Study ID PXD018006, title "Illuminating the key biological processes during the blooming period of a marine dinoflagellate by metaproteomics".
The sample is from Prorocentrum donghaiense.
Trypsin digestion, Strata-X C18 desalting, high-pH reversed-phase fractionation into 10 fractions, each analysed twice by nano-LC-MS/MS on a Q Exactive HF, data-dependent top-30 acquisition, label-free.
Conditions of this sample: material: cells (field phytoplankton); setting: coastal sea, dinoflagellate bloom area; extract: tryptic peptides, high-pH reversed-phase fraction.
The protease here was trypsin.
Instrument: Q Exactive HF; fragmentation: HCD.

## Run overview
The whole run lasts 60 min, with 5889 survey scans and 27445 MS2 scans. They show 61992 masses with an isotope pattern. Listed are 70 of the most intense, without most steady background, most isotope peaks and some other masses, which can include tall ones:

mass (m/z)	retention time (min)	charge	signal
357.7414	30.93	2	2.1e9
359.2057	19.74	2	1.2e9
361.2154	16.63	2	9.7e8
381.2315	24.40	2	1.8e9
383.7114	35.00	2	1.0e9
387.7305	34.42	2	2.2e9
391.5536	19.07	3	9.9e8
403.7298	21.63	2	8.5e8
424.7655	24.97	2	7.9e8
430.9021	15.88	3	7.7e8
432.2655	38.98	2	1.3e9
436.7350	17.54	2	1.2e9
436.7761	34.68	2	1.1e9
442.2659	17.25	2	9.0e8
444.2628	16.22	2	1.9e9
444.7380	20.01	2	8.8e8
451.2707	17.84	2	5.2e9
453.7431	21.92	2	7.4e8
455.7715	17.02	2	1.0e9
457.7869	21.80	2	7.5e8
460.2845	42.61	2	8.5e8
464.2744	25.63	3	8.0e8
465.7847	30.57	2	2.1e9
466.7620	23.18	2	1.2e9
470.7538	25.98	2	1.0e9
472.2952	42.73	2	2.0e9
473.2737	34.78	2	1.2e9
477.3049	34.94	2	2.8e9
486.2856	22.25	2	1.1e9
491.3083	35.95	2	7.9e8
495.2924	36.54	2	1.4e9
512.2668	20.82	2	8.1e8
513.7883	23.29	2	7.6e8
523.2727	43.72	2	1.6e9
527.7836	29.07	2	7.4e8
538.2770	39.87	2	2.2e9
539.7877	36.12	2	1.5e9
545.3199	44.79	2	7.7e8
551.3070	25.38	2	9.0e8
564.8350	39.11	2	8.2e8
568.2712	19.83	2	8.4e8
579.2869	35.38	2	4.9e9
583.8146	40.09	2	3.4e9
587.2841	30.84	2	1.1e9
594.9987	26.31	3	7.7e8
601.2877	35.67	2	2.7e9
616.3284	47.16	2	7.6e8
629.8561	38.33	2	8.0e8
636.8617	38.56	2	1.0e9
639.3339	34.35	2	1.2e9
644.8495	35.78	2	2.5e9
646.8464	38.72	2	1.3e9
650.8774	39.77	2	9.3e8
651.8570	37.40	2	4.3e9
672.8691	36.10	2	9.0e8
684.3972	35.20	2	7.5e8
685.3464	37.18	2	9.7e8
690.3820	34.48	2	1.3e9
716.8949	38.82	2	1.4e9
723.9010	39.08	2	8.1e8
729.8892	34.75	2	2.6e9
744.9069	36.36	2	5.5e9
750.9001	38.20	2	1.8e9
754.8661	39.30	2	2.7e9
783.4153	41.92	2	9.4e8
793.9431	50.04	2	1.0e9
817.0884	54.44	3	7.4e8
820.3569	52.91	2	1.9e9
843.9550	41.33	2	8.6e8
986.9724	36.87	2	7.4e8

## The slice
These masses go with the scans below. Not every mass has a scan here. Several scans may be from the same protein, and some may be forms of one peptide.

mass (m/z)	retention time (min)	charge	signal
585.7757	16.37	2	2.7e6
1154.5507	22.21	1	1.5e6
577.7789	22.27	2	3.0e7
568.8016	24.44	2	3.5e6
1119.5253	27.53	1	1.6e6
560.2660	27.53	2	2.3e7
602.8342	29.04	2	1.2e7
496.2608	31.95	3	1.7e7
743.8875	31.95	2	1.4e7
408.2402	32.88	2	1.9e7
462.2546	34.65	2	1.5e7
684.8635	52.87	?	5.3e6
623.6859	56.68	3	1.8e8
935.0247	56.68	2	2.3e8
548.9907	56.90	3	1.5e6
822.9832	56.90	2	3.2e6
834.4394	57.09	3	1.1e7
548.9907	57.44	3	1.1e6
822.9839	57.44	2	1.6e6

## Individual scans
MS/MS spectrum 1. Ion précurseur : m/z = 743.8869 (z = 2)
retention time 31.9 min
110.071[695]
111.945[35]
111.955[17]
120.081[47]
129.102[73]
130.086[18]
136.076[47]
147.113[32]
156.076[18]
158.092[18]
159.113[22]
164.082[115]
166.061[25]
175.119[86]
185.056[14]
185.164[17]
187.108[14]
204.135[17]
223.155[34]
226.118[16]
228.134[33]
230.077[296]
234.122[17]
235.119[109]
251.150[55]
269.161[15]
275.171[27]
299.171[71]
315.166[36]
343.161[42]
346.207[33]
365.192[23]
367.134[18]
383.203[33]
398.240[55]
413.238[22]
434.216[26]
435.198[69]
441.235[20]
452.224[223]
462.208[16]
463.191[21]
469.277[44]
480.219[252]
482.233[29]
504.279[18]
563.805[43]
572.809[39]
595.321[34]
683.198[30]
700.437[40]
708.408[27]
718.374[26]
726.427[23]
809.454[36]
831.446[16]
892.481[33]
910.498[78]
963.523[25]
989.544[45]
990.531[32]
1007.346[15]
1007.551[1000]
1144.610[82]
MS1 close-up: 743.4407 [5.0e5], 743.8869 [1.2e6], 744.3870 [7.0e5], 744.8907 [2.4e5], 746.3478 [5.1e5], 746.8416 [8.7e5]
Match: NN(deam)IHPTTIISGYR
Certainty: 60%
Other candidates: N(deam)NIHPTTIISGYR, 40%
These differ only in where the modification sits.
Protein: T-complex protein 1 subunit alpha (PCOR1329_LOCUS52851, A0ABN9V0R7, Prorocentrum cordatum)
Peak assignments (top candidate):
110.071[695] <immonium H>
111.945[35] <?>
111.955[17] <?>
120.081[47] <?>
129.102[73] <?>
130.086[18] <?>
136.076[47] <immonium Y>
147.113[32] <?>
156.076[18] <?>
158.092[18] <y1-NH3>
159.113[22] <?>
164.082[115] <?>
166.061[25] <?>
175.119[86] <y1>
185.056[14] <?>
185.164[17] <?>
187.108[14] <?>
204.135[17] <?>
223.155[34] <int IH-CO>
226.118[16] <?>
228.134[33] <?>
230.077[296] <b2>
234.122[17] <?>
235.119[109] <int HP>
251.150[55] <int IH>
269.161[15] <?>
275.171[27] <?>
299.171[71] <?>
315.166[36] <a3>
343.161[42] <b3>
346.207[33] <?>
365.192[23] <?>
367.134[18] <?>
383.203[33] <?>
398.240[55] <?>
413.238[22] <int PTTI>
434.216[26] <?>
435.198[69] <?>
441.235[20] <?>
452.224[223] <a4>
462.208[16] <b4-H2O>
463.191[21] <b4-NH3>
469.277[44] <?>
480.219[252] <b4>
482.233[29] <y4>
504.279[18] <y9++>
563.805[43] <y10-H2O++>
572.809[39] <y10++>
595.321[34] <y5>
683.198[30] <?>
700.437[40] <?>
708.408[27] <y6>
718.374[26] <?>
726.427[23] <?>
809.454[36] <y7>
831.446[16] <?>
892.481[33] <y8-H2O>
910.498[78] <y8>
963.523[25] <?>
989.544[45] <y9-H2O>
990.531[32] <y9-NH3>
1007.346[15] <?>
1007.551[1000] <y9>
1144.610[82] <y10>

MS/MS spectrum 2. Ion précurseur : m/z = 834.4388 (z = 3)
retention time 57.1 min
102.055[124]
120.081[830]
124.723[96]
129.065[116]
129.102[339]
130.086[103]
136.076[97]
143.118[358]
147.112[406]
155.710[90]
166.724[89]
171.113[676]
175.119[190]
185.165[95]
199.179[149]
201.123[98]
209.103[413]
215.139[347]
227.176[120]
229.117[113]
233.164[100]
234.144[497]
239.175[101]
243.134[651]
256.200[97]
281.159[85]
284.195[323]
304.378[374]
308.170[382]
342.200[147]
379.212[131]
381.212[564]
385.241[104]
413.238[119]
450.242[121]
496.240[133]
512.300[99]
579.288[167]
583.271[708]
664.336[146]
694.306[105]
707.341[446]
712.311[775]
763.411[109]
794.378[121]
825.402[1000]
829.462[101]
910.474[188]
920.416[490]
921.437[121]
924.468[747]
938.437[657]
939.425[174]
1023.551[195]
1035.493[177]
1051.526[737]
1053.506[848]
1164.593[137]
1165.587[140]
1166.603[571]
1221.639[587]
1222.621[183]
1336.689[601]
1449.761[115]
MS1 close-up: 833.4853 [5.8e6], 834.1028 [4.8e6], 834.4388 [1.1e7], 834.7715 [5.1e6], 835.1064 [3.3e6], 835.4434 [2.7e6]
Match: AHVAAEGAGSSIIGLLEVIESDFSK with an M+1 precursor
Certainty: 99%
Other candidates: none
Protein: a variant or close relative of Uncharacterized protein (PCOR1329_LOCUS20054, A0ABN9RG54, Prorocentrum cordatum)
Peak assignments:
102.055[124] <immonium E>
120.081[830] <immonium F>
124.723[96] <?>
129.065[116] <int GA>
129.102[339] <y1-H2O>
130.086[103] <y1-NH3>
136.076[97] <?>
143.118[358] <int VA-CO>
147.112[406] <y1>
155.710[90] <?>
166.724[89] <?>
171.113[676] <int VA>
175.119[190] <?>
185.165[95] <?>
199.179[149] <int II-CO>
201.123[98] <int SI>
209.103[413] <b2>
215.139[347] <int LE-CO>
227.176[120] <int II>
229.117[113] <int EV>
233.164[100] <?>
234.144[497] <y2>
239.175[101] <?>
243.134[651] <int LE>
256.200[97] <?>
281.159[85] <?>
284.195[323] <int IIG>
304.378[374] <?>
308.170[382] <b3>
342.200[147] <int LEV>
379.212[131] <b4>
381.212[564] <y3>
385.241[104] <?>
413.238[119] <int GLLE>
450.242[121] <b5>
496.240[133] <y4>
512.300[99] <?>
579.288[167] <b6>
583.271[708] <y5>
664.336[146] <?>
694.306[105] <y6-H2O>
707.341[446] <b8>
712.311[775] <y6>
763.411[109] <?>
794.378[121] <?>
825.402[1000] <y7>
829.462[101] <b18-H2O++>
910.474[188] <?>
920.416[490] <b11-H2O>
921.437[121] <?>
924.468[747] <y8>
938.437[657] <b11>
939.425[174] <?>
1023.551[195] <?>
1035.493[177] <y9-H2O>
1051.526[737] <b12>
1053.506[848] <y9>
1164.593[137] <b13>
1165.587[140] <b13 isotope>
1166.603[571] <y10>
1221.639[587] <b14>
1222.621[183] <?>
1336.689[601] <y12>
1449.761[115] <y13>

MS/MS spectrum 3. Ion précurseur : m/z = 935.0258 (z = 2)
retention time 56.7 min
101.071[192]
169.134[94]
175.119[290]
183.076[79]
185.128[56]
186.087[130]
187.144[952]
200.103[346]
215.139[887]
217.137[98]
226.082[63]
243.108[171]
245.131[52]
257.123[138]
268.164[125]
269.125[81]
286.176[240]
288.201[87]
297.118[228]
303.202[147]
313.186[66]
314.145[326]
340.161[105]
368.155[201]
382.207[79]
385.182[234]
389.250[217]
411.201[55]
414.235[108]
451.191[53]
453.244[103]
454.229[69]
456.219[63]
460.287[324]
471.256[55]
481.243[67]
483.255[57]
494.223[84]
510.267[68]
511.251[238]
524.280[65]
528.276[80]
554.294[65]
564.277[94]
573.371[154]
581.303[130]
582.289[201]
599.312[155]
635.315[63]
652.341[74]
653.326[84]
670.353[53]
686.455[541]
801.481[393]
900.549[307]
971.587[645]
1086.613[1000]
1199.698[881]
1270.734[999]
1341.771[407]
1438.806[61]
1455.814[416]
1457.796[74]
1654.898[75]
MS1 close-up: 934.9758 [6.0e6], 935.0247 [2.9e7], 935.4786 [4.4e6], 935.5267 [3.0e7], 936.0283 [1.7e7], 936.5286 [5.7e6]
Match: TLAQNAALDAVDLLATLR
Certainty: 99%
Other candidates: none
Protein: T-complex protein 1 subunit alpha (PCOR1329_LOCUS52851, A0ABN9V0R7, Prorocentrum cordatum)
Peak assignments:
101.071[192] <immonium Q>
169.134[94] <?>
175.119[290] <y1>
183.076[79] <?>
185.128[56] <int LA>
186.087[130] <int NA>
187.144[952] <a2>
200.103[346] <int AQ>
215.139[887] <b2>
217.137[98] <?>
226.082[63] <?>
243.108[171] <int QN>
245.131[52] <?>
257.123[138] <int NAA>
268.164[125] <b3-H2O>
269.125[81] <?>
286.176[240] <b3>
288.201[87] <y2>
297.118[228] <?>
303.202[147] <?>
313.186[66] <int LAQ>
314.145[326] <int AQN>
340.161[105] <?>
368.155[201] <?>
382.207[79] <?>
385.182[234] <int AQNA>
389.250[217] <y3>
411.201[55] <?>
414.235[108] <b4>
451.191[53] <?>
453.244[103] <?>
454.229[69] <?>
456.219[63] <?>
460.287[324] <y4>
471.256[55] <?>
481.243[67] <?>
483.255[57] <?>
494.223[84] <?>
510.267[68] <b5-H2O>
511.251[238] <b5-NH3>
524.280[65] <?>
528.276[80] <b5>
554.294[65] <?>
564.277[94] <?>
573.371[154] <y5>
581.303[130] <b6-H2O>
582.289[201] <b6-NH3>
599.312[155] <b6>
635.315[63] <?>
652.341[74] <b7-H2O>
653.326[84] <b7-NH3>
670.353[53] <b7>
686.455[541] <y6>
801.481[393] <y7>
900.549[307] <y8>
971.587[645] <y9>
1086.613[1000] <y10>
1199.698[881] <y11>
1270.734[999] <y12>
1341.771[407] <y13>
1438.806[61] <?>
1455.814[416] <y14>
1457.796[74] <?>
1654.898[75] <y16>

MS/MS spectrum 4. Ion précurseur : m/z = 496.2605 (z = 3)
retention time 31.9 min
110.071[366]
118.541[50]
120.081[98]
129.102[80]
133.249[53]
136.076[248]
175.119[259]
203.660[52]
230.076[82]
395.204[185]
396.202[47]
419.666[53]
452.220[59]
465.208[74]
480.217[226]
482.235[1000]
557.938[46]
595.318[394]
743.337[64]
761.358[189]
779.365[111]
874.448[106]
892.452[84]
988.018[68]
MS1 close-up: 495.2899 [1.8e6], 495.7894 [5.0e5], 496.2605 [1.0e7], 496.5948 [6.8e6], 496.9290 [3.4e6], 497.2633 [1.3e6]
Match: N(deam)NIHPTTIISGYR
Certainty: 70%
Other candidates: NN(deam)IHPTTIISGYR, 25%
These differ only in where the modification sits.
Protein: T-complex protein 1 subunit alpha (PCOR1329_LOCUS52851, A0ABN9V0R7, Prorocentrum cordatum)
Peak assignments (top candidate):
110.071[366] <immonium H>
118.541[50] <?>
120.081[98] <?>
129.102[80] <?>
133.249[53] <?>
136.076[248] <immonium Y>
175.119[259] <y1>
203.660[52] <?>
230.076[82] <b2>
395.204[185] <y3>
396.202[47] <?>
419.666[53] <?>
452.220[59] <?>
465.208[74] <y4-NH3>
480.217[226] <b4>
482.235[1000] <y4>
557.938[46] <?>
595.318[394] <y5>
743.337[64] <?>
761.358[189] <b7-H2O>
779.365[111] <b7>
874.448[106] <b8-H2O>
892.452[84] <b8>
988.018[68] <?>

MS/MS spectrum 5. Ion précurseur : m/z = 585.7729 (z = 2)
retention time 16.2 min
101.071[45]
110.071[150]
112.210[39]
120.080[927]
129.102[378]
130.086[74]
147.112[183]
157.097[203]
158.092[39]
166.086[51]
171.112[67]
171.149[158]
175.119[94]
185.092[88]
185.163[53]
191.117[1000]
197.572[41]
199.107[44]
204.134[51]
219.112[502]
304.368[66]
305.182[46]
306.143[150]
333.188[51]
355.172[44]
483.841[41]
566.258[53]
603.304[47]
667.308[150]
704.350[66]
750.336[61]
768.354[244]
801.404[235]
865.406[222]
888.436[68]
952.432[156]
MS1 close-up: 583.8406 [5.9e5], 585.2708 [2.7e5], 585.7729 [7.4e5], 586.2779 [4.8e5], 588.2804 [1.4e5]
Match: AFSPTTM(ox)NTGK
Certainty: 90%
Other candidates: none
Protein: Translocon Sec61/SecY plug domain-containing protein (PCOR1329_LOCUS52815, A0ABN9V2Q3, Prorocentrum cordatum)
Peak assignments:
101.071[45] <?>
110.071[150] <?>
112.210[39] <?>
120.080[927] <immonium F>
129.102[378] <y1-H2O>
130.086[74] <y1-NH3>
147.112[183] <y1>
157.097[203] <int SP-CO>
158.092[39] <?>
166.086[51] <?>
171.112[67] <int PT-CO>
171.149[158] <?>
175.119[94] <?>
185.092[88] <int SP>
185.163[53] <?>
191.117[1000] <a2>
197.572[41] <?>
199.107[44] <int PT>
204.134[51] <y2>
219.112[502] <b2>
304.368[66] <?>
305.182[46] <y3>
306.143[150] <b3>
333.188[51] <?>
355.172[44] <?>
483.841[41] <?>
566.258[53] <y5>
603.304[47] <y6-CH4SO>
667.308[150] <y6>
704.350[66] <?>
750.336[61] <y7-H2O>
768.354[244] <y7>
801.404[235] <y8-CH4SO>
865.406[222] <y8>
888.436[68] <y9-CH4SO>
952.432[156] <y9>

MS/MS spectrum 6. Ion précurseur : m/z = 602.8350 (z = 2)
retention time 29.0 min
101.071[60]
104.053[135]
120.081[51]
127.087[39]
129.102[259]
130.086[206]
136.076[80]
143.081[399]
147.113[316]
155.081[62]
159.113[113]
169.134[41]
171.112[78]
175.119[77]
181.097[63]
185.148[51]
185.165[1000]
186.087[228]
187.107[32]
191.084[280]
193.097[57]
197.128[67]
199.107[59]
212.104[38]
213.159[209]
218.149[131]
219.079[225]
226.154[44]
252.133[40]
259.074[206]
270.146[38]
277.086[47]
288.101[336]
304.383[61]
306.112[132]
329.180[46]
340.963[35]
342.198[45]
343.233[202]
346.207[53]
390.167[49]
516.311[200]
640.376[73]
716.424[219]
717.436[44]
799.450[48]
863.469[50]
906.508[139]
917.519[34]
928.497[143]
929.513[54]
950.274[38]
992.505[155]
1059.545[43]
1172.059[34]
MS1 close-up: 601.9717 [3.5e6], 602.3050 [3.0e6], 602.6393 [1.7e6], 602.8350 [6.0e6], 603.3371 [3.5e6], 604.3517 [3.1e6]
Match: VIEM(ox)LSGLQAK
Certainty: 99%
Other candidates: none
Protein: Uncharacterized protein (PCOR1329_LOCUS20054, A0ABN9RG54, Prorocentrum cordatum)
Peak assignments:
101.071[60] <immonium Q>
104.053[135] <immonium M>
120.081[51] <?>
127.087[39] <?>
129.102[259] <y1-H2O>
130.086[206] <y1-NH3>
136.076[80] <?>
143.081[399] <?>
147.113[316] <y1>
155.081[62] <?>
159.113[113] <?>
169.134[41] <?>
171.112[78] <?>
175.119[77] <?>
181.097[63] <?>
185.148[51] <?>
185.165[1000] <a2>
186.087[228] <?>
187.107[32] <?>
191.084[280] <?>
193.097[57] <?>
197.128[67] <?>
199.107[59] <?>
212.104[38] <?>
213.159[209] <b2>
218.149[131] <y2>
219.079[225] <?>
226.154[44] <?>
252.133[40] <?>
259.074[206] <?>
270.146[38] <?>
277.086[47] <?>
288.101[336] <?>
304.383[61] <?>
306.112[132] <?>
329.180[46] <y3-NH3>
340.963[35] <?>
342.198[45] <b3>
343.233[202] <?>
346.207[53] <y3>
390.167[49] <int IEM(ox)>
516.311[200] <y5>
640.376[73] <?>
716.424[219] <y7>
717.436[44] <?>
799.450[48] <?>
863.469[50] <y8>
906.508[139] <?>
917.519[34] <?>
928.497[143] <?>
929.513[54] <?>
950.274[38] <?>
992.505[155] <y9>
1059.545[43] <?>
1172.059[34] <?>

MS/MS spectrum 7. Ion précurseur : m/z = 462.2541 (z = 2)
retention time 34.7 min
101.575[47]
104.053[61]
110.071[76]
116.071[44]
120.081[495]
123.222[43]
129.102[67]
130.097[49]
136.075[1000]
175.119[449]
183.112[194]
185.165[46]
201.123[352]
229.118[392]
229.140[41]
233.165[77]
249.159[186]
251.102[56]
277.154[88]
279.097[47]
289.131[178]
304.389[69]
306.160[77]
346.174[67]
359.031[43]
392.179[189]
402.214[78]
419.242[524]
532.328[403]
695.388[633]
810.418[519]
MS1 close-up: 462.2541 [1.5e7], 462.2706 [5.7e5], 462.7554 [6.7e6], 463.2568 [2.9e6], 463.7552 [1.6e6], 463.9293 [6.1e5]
Match: IDYIIMR
Certainty: 95%
Other candidates: IDYILMR, 5%
Leucine and isoleucine cannot be told apart here.
Protein: 50S ribosomal protein L17 (PCOR1329_LOCUS32861, A0ABN9SVA7, Prorocentrum cordatum)
Peak assignments (top candidate):
101.575[47] <?>
104.053[61] <immonium M>
110.071[76] <?>
116.071[44] <?>
120.081[495] <?>
123.222[43] <?>
129.102[67] <?>
130.097[49] <?>
136.075[1000] <immonium Y>
175.119[449] <y1>
183.112[194] <?>
185.165[46] <?>
201.123[352] <a2>
229.118[392] <b2>
229.140[41] <?>
233.165[77] <?>
249.159[186] <int YI-CO>
251.102[56] <int DY-CO>
277.154[88] <int YI>
279.097[47] <int DY>
289.131[178] <y2-NH3>
304.389[69] <?>
306.160[77] <y2>
346.174[67] <?>
359.031[43] <?>
392.179[189] <b3>
402.214[78] <y3-NH3>
419.242[524] <y3>
532.328[403] <y4>
695.388[633] <y5>
810.418[519] <y6>

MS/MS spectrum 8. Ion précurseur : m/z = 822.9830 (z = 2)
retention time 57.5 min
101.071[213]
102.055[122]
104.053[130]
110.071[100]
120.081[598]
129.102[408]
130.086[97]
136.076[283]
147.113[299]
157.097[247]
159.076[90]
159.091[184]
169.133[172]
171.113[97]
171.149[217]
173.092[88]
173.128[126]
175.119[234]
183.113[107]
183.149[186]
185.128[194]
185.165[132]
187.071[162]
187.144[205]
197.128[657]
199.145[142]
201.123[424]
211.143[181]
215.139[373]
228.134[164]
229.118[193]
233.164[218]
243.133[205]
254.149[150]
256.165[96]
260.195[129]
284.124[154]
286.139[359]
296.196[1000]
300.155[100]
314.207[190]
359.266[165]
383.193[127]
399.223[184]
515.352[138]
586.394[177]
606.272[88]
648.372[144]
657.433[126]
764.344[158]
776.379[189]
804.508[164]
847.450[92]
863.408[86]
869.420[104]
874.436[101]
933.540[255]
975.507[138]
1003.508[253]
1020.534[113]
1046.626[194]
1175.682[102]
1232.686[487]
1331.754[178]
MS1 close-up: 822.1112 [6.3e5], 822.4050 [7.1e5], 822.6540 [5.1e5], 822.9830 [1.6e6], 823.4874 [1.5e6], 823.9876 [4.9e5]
Match: LTVVGEIEFAAGVVLK
Certainty: 99%
Other candidates: none
Protein: UTP--glucose-1-phosphate uridylyltransferase (PCOR1329_LOCUS81, A0ABN9P6H1, Prorocentrum cordatum)
Peak assignments:
101.071[213] <?>
102.055[122] <immonium E>
104.053[130] <?>
110.071[100] <?>
120.081[598] <immonium F>
129.102[408] <y1-H2O>
130.086[97] <y1-NH3>
136.076[283] <?>
147.113[299] <y1>
157.097[247] <int VG>
159.076[90] <int GE-CO>
159.091[184] <?>
169.133[172] <?>
171.113[97] <?>
171.149[217] <int VV-CO>
173.092[88] <?>
173.128[126] <int TV-CO>
175.119[234] <?>
183.113[107] <int TV-H2O>
183.149[186] <?>
185.128[194] <?>
185.165[132] <?>
187.071[162] <int GE>
187.144[205] <a2>
197.128[657] <b2-H2O>
199.145[142] <int VV>
201.123[424] <int TV>
211.143[181] <?>
215.139[373] <b2>
228.134[164] <int AGV>
229.118[193] <?>
233.164[218] <?>
243.133[205] <int EI>
254.149[150] <?>
256.165[96] <int VVG>
260.195[129] <y2>
284.124[154] <?>
286.139[359] <int VGE>
296.196[1000] <b3-H2O>
300.155[100] <int GEI>
314.207[190] <b3>
359.266[165] <y3>
383.193[127] <?>
399.223[184] <int VGEI>
515.352[138] <y5>
586.394[177] <y6>
606.272[88] <?>
648.372[144] <?>
657.433[126] <y7>
764.344[158] <?>
776.379[189] <?>
804.508[164] <y8>
847.450[92] <?>
863.408[86] <?>
869.420[104] <?>
874.436[101] <?>
933.540[255] <y9>
975.507[138] <?>
1003.508[253] <?>
1020.534[113] <?>
1046.626[194] <y10>
1175.682[102] <y11>
1232.686[487] <y12>
1331.754[178] <y13>

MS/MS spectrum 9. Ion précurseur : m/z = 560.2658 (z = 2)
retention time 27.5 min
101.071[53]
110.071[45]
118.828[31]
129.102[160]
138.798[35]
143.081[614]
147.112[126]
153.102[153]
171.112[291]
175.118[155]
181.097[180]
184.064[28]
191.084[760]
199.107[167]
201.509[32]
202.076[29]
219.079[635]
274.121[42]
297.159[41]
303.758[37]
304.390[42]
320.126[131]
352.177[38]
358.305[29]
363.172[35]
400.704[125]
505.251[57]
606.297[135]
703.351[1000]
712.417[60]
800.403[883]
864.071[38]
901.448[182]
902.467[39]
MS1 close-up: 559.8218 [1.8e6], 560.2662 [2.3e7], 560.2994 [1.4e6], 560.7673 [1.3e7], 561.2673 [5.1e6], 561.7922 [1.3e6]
Match: SMTPPTSGWR
Certainty: 99%
Other candidates: none
Protein: Phospholipase B-like (PCOR1329_LOCUS70109, A0ABN9WS87, Prorocentrum cordatum)
Peak assignments:
101.071[53] <?>
110.071[45] <?>
118.828[31] <?>
129.102[160] <?>
138.798[35] <?>
143.081[614] <?>
147.112[126] <?>
153.102[153] <?>
171.112[291] <int TP-CO>
175.118[155] <y1>
181.097[180] <int TP-H2O>
184.064[28] <?>
191.084[760] <a2>
199.107[167] <int TP>
201.509[32] <?>
202.076[29] <?>
219.079[635] <b2>
274.121[42] <?>
297.159[41] <?>
303.758[37] <?>
304.390[42] <?>
320.126[131] <b3>
352.177[38] <y6++>
358.305[29] <?>
363.172[35] <?>
400.704[125] <y7++>
505.251[57] <y4>
606.297[135] <y5>
703.351[1000] <y6>
712.417[60] <?>
800.403[883] <y7>
864.071[38] <?>
901.448[182] <y8>
902.467[39] <?>

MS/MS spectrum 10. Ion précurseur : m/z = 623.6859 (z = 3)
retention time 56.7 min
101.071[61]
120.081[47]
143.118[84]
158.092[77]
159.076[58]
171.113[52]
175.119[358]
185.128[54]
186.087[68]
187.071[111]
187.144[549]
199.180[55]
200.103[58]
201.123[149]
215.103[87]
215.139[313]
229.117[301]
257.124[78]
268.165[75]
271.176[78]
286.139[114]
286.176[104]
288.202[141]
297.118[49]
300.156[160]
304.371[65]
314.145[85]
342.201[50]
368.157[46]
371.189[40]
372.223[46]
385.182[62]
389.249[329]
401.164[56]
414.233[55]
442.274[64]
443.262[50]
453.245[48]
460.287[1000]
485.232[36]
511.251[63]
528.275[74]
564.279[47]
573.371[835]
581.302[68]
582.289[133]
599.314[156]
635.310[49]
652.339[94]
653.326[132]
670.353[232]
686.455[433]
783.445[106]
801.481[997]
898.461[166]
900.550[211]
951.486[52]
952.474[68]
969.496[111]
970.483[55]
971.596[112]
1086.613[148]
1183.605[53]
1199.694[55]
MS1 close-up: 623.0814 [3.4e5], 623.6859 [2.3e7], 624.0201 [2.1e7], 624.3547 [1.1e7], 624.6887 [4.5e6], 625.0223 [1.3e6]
Same neutral mass as scan 3, in a different charge state and at about the same time. The peaks in common include scan 3's y3, y4, y5, y6, y7, y8, y10 and y11.
Match: TLAQNAALDAVDLLATLR
Certainty: 99%
Other candidates: none
Protein: T-complex protein 1 subunit alpha (PCOR1329_LOCUS52851, A0ABN9V0R7, Prorocentrum cordatum)
Peak assignments:
101.071[61] <immonium Q>
120.081[47] <?>
143.118[84] <int AV-CO>
158.092[77] <y1-NH3>
159.076[58] <int DA-CO>
171.113[52] <int AV>
175.119[358] <y1>
185.128[54] <int LA>
186.087[68] <int NA>
187.071[111] <int DA>
187.144[549] <a2>
199.180[55] <?>
200.103[58] <int AQ>
201.123[149] <int LD-CO>
215.103[87] <int VD>
215.139[313] <b2>
229.117[301] <int LD>
257.124[78] <int NAA>
268.165[75] <b3-H2O>
271.176[78] <y2-NH3>
286.139[114] <int DAV>
286.176[104] <b3>
288.202[141] <y2>
297.118[49] <?>
300.156[160] <int ALD>
304.371[65] <?>
314.145[85] <int AQN>
342.201[50] <int DLL>
368.157[46] <?>
371.189[40] <int AALD>
372.223[46] <y3-NH3>
385.182[62] <int AQNA>
389.249[329] <y3>
401.164[56] <int DAVD>
414.233[55] <b4>
442.274[64] <y4-H2O>
443.262[50] <y4-NH3>
453.245[48] <?>
460.287[1000] <y4>
485.232[36] <?>
511.251[63] <b5-NH3>
528.275[74] <b5>
564.279[47] <?>
573.371[835] <y5>
581.302[68] <b6-H2O>
582.289[133] <b6-NH3>
599.314[156] <b6>
635.310[49] <?>
652.339[94] <b7-H2O>
653.326[132] <b7-NH3>
670.353[232] <b7>
686.455[433] <y6>
783.445[106] <?>
801.481[997] <y7>
898.461[166] <b9>
900.550[211] <y8>
951.486[52] <b10-H2O>
952.474[68] <b10-NH3>
969.496[111] <b10>
970.483[55] <?>
971.596[112] <?>
1086.613[148] <y10>
1183.605[53] <?>
1199.694[55] <y11>

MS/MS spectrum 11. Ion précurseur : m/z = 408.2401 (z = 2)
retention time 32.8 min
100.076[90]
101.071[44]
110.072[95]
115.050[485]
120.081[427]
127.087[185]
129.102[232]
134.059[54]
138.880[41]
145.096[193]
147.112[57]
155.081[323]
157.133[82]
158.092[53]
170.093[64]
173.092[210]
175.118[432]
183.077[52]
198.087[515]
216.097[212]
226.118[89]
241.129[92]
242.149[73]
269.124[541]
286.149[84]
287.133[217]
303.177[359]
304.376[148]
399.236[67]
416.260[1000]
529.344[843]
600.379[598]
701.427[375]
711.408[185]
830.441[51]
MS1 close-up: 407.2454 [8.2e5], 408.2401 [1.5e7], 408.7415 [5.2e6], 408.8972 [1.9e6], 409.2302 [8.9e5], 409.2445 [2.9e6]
Match: (carb)-ATAILQR
Certainty: 90%
Other candidates: none
Protein: a variant or close relative of Uncharacterized protein (PCOR1329_LOCUS20054, A0ABN9RG54, Prorocentrum cordatum)
Peak assignments:
100.076[90] <?>
101.071[44] <immonium Q>
110.072[95] <?>
115.050[485] <b1>
120.081[427] <?>
127.087[185] <?>
129.102[232] <?>
134.059[54] <?>
138.880[41] <?>
145.096[193] <int TA-CO>
147.112[57] <?>
155.081[323] <int TA-H2O>
157.133[82] <?>
158.092[53] <y1-NH3>
170.093[64] <?>
173.092[210] <int TA>
175.118[432] <y1>
183.077[52] <?>
198.087[515] <b2-H2O>
216.097[212] <b2>
226.118[89] <?>
241.129[92] <?>
242.149[73] <int LQ>
269.124[541] <b3-H2O>
286.149[84] <y2-NH3>
287.133[217] <b3>
303.177[359] <y2>
304.376[148] <?>
399.236[67] <precursor-H2O++>
416.260[1000] <y3>
529.344[843] <y4>
600.379[598] <y5>
701.427[375] <y6>
711.408[185] <?>
830.441[51] <?>

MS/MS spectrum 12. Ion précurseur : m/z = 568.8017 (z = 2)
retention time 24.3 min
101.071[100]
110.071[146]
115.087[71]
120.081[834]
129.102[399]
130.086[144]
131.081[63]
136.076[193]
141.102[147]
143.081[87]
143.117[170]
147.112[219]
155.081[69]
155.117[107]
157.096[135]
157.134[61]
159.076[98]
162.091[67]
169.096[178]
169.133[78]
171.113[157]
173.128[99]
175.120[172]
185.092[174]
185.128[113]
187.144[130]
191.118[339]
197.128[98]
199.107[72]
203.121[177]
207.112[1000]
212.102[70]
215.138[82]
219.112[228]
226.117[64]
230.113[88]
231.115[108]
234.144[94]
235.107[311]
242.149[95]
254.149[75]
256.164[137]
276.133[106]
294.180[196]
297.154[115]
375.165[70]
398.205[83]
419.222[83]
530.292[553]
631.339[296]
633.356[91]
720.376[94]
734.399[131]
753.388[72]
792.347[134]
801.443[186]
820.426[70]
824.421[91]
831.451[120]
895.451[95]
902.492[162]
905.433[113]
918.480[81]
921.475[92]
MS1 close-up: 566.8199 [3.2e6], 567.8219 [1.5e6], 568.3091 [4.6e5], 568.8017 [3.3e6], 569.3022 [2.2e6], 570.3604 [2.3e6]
Match: AFSPTTINTGK
Certainty: 99%
Other candidates: none
Protein: a variant or close relative of Translocon Sec61/SecY plug domain-containing protein (PCOR1329_LOCUS52815, A0ABN9V2Q3, Prorocentrum cordatum)
Peak assignments:
101.071[100] <?>
110.071[146] <?>
115.087[71] <?>
120.081[834] <immonium F>
129.102[399] <y1-H2O>
130.086[144] <y1-NH3>
131.081[63] <?>
136.076[193] <?>
141.102[147] <?>
143.081[87] <?>
143.117[170] <?>
147.112[219] <y1>
155.081[69] <?>
155.117[107] <?>
157.096[135] <?>
157.134[61] <?>
159.076[98] <?>
162.091[67] <?>
169.096[178] <?>
169.133[78] <?>
171.113[157] <?>
173.128[99] <?>
175.120[172] <?>
185.092[174] <?>
185.128[113] <?>
187.144[130] <?>
191.118[339] <a2>
197.128[98] <?>
199.107[72] <?>
203.121[177] <?>
207.112[1000] <?>
212.102[70] <?>
215.138[82] <?>
219.112[228] <b2>
226.117[64] <?>
230.113[88] <?>
231.115[108] <?>
234.144[94] <?>
235.107[311] <?>
242.149[95] <?>
254.149[75] <?>
256.164[137] <?>
276.133[106] <?>
294.180[196] <?>
297.154[115] <?>
375.165[70] <?>
398.205[83] <?>
419.222[83] <y4>
530.292[553] <?>
631.339[296] <?>
633.356[91] <y6>
720.376[94] <?>
734.399[131] <y7>
753.388[72] <?>
792.347[134] <?>
801.443[186] <?>
820.426[70] <?>
824.421[91] <?>
831.451[120] <y8>
895.451[95] <?>
902.492[162] <?>
905.433[113] <?>
918.480[81] <y9>
921.475[92] <?>

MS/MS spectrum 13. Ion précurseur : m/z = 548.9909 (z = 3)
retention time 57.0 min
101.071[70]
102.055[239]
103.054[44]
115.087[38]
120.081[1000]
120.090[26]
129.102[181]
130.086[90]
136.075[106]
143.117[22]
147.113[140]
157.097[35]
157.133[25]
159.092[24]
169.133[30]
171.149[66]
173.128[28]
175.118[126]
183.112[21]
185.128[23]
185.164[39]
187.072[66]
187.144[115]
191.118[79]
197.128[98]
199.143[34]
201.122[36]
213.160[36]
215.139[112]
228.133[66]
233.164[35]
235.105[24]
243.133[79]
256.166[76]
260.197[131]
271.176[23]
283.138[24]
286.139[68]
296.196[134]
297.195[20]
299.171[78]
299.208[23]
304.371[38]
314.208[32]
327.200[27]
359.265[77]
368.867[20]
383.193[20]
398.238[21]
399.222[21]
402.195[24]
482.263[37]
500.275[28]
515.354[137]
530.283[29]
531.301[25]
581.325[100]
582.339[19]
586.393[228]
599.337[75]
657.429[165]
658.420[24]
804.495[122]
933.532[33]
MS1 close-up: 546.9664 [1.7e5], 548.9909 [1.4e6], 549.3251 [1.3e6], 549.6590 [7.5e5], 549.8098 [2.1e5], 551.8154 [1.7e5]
Same neutral mass as scan 8, in a different charge state and at about the same time. Shared peaks include that scan's y1, y2, y3, y5, y6, y7, y8 and y9.
Match: LTVVGEIEFAAGVVLK
Certainty: 99%
Other candidates: none
Protein: UTP--glucose-1-phosphate uridylyltransferase (PCOR1329_LOCUS81, A0ABN9P6H1, Prorocentrum cordatum)
Peak assignments:
101.071[70] <?>
102.055[239] <immonium E>
103.054[44] <?>
115.087[38] <?>
120.081[1000] <immonium F>
120.090[26] <?>
129.102[181] <y1-H2O>
130.086[90] <y1-NH3>
136.075[106] <?>
143.117[22] <?>
147.113[140] <y1>
157.097[35] <int VG>
157.133[25] <?>
159.092[24] <?>
169.133[30] <?>
171.149[66] <int VV-CO>
173.128[28] <int TV-CO>
175.118[126] <?>
183.112[21] <int TV-H2O>
185.128[23] <?>
185.164[39] <int VL-CO>
187.072[66] <int GE>
187.144[115] <a2>
191.118[79] <?>
197.128[98] <b2-H2O>
199.143[34] <int VV>
201.122[36] <int TV>
213.160[36] <int VL>
215.139[112] <b2>
228.133[66] <int AGV>
233.164[35] <?>
235.105[24] <?>
243.133[79] <int EI>
256.166[76] <int VVG>
260.197[131] <y2>
271.176[23] <?>
283.138[24] <?>
286.139[68] <int VGE>
296.196[134] <b3-H2O>
297.195[20] <?>
299.171[78] <int AAGV>
299.208[23] <?>
304.371[38] <?>
314.208[32] <b3>
327.200[27] <int AGVV>
359.265[77] <y3>
368.867[20] <?>
383.193[20] <?>
398.238[21] <?>
399.222[21] <int VGEI>
402.195[24] <?>
482.263[37] <?>
500.275[28] <?>
515.354[137] <y5>
530.283[29] <?>
531.301[25] <?>
581.325[100] <b6-H2O>
582.339[19] <?>
586.393[228] <y6>
599.337[75] <b6>
657.429[165] <y7>
658.420[24] <?>
804.495[122] <y8>
933.532[33] <y9>

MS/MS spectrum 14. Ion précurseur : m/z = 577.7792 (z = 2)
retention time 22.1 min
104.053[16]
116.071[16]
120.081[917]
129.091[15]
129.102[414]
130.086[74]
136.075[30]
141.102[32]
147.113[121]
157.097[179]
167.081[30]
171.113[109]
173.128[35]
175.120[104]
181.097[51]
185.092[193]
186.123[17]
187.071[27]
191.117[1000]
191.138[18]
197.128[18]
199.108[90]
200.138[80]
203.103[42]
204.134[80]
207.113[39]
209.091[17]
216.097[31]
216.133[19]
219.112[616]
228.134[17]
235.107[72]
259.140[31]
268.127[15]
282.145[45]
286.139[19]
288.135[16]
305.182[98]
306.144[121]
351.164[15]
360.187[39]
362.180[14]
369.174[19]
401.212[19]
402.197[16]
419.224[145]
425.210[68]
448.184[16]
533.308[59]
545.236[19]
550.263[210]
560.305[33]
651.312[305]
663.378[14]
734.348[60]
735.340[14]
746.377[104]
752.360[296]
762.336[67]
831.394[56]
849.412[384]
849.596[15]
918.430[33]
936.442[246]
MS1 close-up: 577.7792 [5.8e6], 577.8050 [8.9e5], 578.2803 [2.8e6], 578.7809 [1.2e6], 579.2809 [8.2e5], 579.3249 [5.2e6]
Relative to scan 5, this peptide measures about 15.99 Da lighter. Recurring here: scan 5's b2, b3, y1, y2 and y3. Shifted by that mass: that scan's y5 to 550.263, y6 to 651.312, y7 to 752.360, y8 to 849.412, y9 to 936.442.
Match: AFSPTTMNTGK
Certainty: 99%
Other candidates: none
Protein: Translocon Sec61/SecY plug domain-containing protein (PCOR1329_LOCUS52815, A0ABN9V2Q3, Prorocentrum cordatum)
Peak assignments:
104.053[16] <immonium M>
116.071[16] <?>
120.081[917] <immonium F>
129.091[15] <?>
129.102[414] <y1-H2O>
130.086[74] <y1-NH3>
136.075[30] <?>
141.102[32] <?>
147.113[121] <y1>
157.097[179] <int SP-CO>
167.081[30] <int SP-H2O>
171.113[109] <int PT-CO>
173.128[35] <?>
175.120[104] <?>
181.097[51] <int PT-H2O>
185.092[193] <int SP>
186.123[17] <y2-H2O>
187.071[27] <?>
191.117[1000] <a2>
191.138[18] <?>
197.128[18] <?>
199.108[90] <int PT>
200.138[80] <?>
203.103[42] <int TT>
204.134[80] <y2>
207.113[39] <int FS-CO>
209.091[17] <?>
216.097[31] <int NT>
216.133[19] <?>
219.112[616] <b2>
228.134[17] <?>
235.107[72] <int FS>
259.140[31] <?>
268.127[15] <int SPT-H2O>
282.145[45] <?>
286.139[19] <int SPT>
288.135[16] <b3-H2O>
305.182[98] <y3>
306.144[121] <b3>
351.164[15] <?>
360.187[39] <?>
362.180[14] <?>
369.174[19] <?>
401.212[19] <y4-H2O>
402.197[16] <y4-NH3>
419.224[145] <y4>
425.210[68] <y8++>
448.184[16] <int TTMN>
533.308[59] <?>
545.236[19] <int PTTMN>
550.263[210] <y5>
560.305[33] <?>
651.312[305] <y6>
663.378[14] <?>
734.348[60] <y7-H2O>
735.340[14] <y7-NH3>
746.377[104] <?>
752.360[296] <y7>
762.336[67] <?>
831.394[56] <y8-H2O>
849.412[384] <y8>
849.596[15] <?>
918.430[33] <y9-H2O>
936.442[246] <y9>

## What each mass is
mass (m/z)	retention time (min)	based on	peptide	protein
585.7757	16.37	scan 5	AFSPTTM(ox)NTGK	Translocon Sec61/SecY plug domain-containing protein (A0ABN9V2Q3)
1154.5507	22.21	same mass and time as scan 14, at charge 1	AFSPTTMNTGK	Translocon Sec61/SecY plug domain-containing protein (A0ABN9V2Q3)
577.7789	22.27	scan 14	AFSPTTMNTGK	Translocon Sec61/SecY plug domain-containing protein (A0ABN9V2Q3)
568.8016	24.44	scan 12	AFSPTTINTGK	a variant or close relative of Translocon Sec61/SecY plug domain-containing protein (A0ABN9V2Q3)
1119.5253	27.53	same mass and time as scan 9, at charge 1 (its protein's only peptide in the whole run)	SMTPPTSGWR	Phospholipase B-like (A0ABN9WS87) (rests on one peptide)
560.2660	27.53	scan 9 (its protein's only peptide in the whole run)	SMTPPTSGWR	Phospholipase B-like (A0ABN9WS87) (rests on one peptide)
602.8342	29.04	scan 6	VIEM(ox)LSGLQAK	Uncharacterized protein (A0ABN9RG54)
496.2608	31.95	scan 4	N(deam)NIHPTTIISGYR (site uncertain)	T-complex protein 1 subunit alpha (A0ABN9V0R7)
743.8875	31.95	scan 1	NN(deam)IHPTTIISGYR (site uncertain)	T-complex protein 1 subunit alpha (A0ABN9V0R7)
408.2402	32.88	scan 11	(carb)-ATAILQR	a variant or close relative of Uncharacterized protein (A0ABN9RG54)
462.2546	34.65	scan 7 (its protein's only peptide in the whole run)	IDYIIMR	50S ribosomal protein L17 (A0ABN9SVA7) (rests on one peptide)
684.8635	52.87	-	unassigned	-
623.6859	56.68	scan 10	TLAQNAALDAVDLLATLR	T-complex protein 1 subunit alpha (A0ABN9V0R7)
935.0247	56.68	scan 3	TLAQNAALDAVDLLATLR	T-complex protein 1 subunit alpha (A0ABN9V0R7)
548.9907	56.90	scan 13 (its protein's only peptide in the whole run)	LTVVGEIEFAAGVVLK	UTP--glucose-1-phosphate uridylyltransferase (A0ABN9P6H1) (rests on one peptide)
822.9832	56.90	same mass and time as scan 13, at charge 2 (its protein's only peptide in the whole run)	LTVVGEIEFAAGVVLK	UTP--glucose-1-phosphate uridylyltransferase (A0ABN9P6H1) (rests on one peptide)
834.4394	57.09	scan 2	AHVAAEGAGSSIIGLLEVIESDFSK with an M+1 precursor	a variant or close relative of Uncharacterized protein (A0ABN9RG54)
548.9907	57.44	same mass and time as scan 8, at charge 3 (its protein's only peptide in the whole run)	LTVVGEIEFAAGVVLK	UTP--glucose-1-phosphate uridylyltransferase (A0ABN9P6H1) (rests on one peptide)
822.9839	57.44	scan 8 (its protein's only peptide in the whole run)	LTVVGEIEFAAGVVLK	UTP--glucose-1-phosphate uridylyltransferase (A0ABN9P6H1) (rests on one peptide)

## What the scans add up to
- Scans 1, 3, 4 and 10: 2 peptides of T-complex protein 1 subunit alpha (PCOR1329_LOCUS52851, A0ABN9V0R7, Prorocentrum cordatum). These scans cover residues 111-123 and 454-471 of its 547 residues.
- Scans 2, 6 and 11: 3 peptides of Uncharacterized protein (PCOR1329_LOCUS20054, A0ABN9RG54, Prorocentrum cordatum) or of its close relatives.
- Scans 5, 12 and 14: 2 peptides of Translocon Sec61/SecY plug domain-containing protein (PCOR1329_LOCUS52815, A0ABN9V2Q3, Prorocentrum cordatum) or of its close relatives.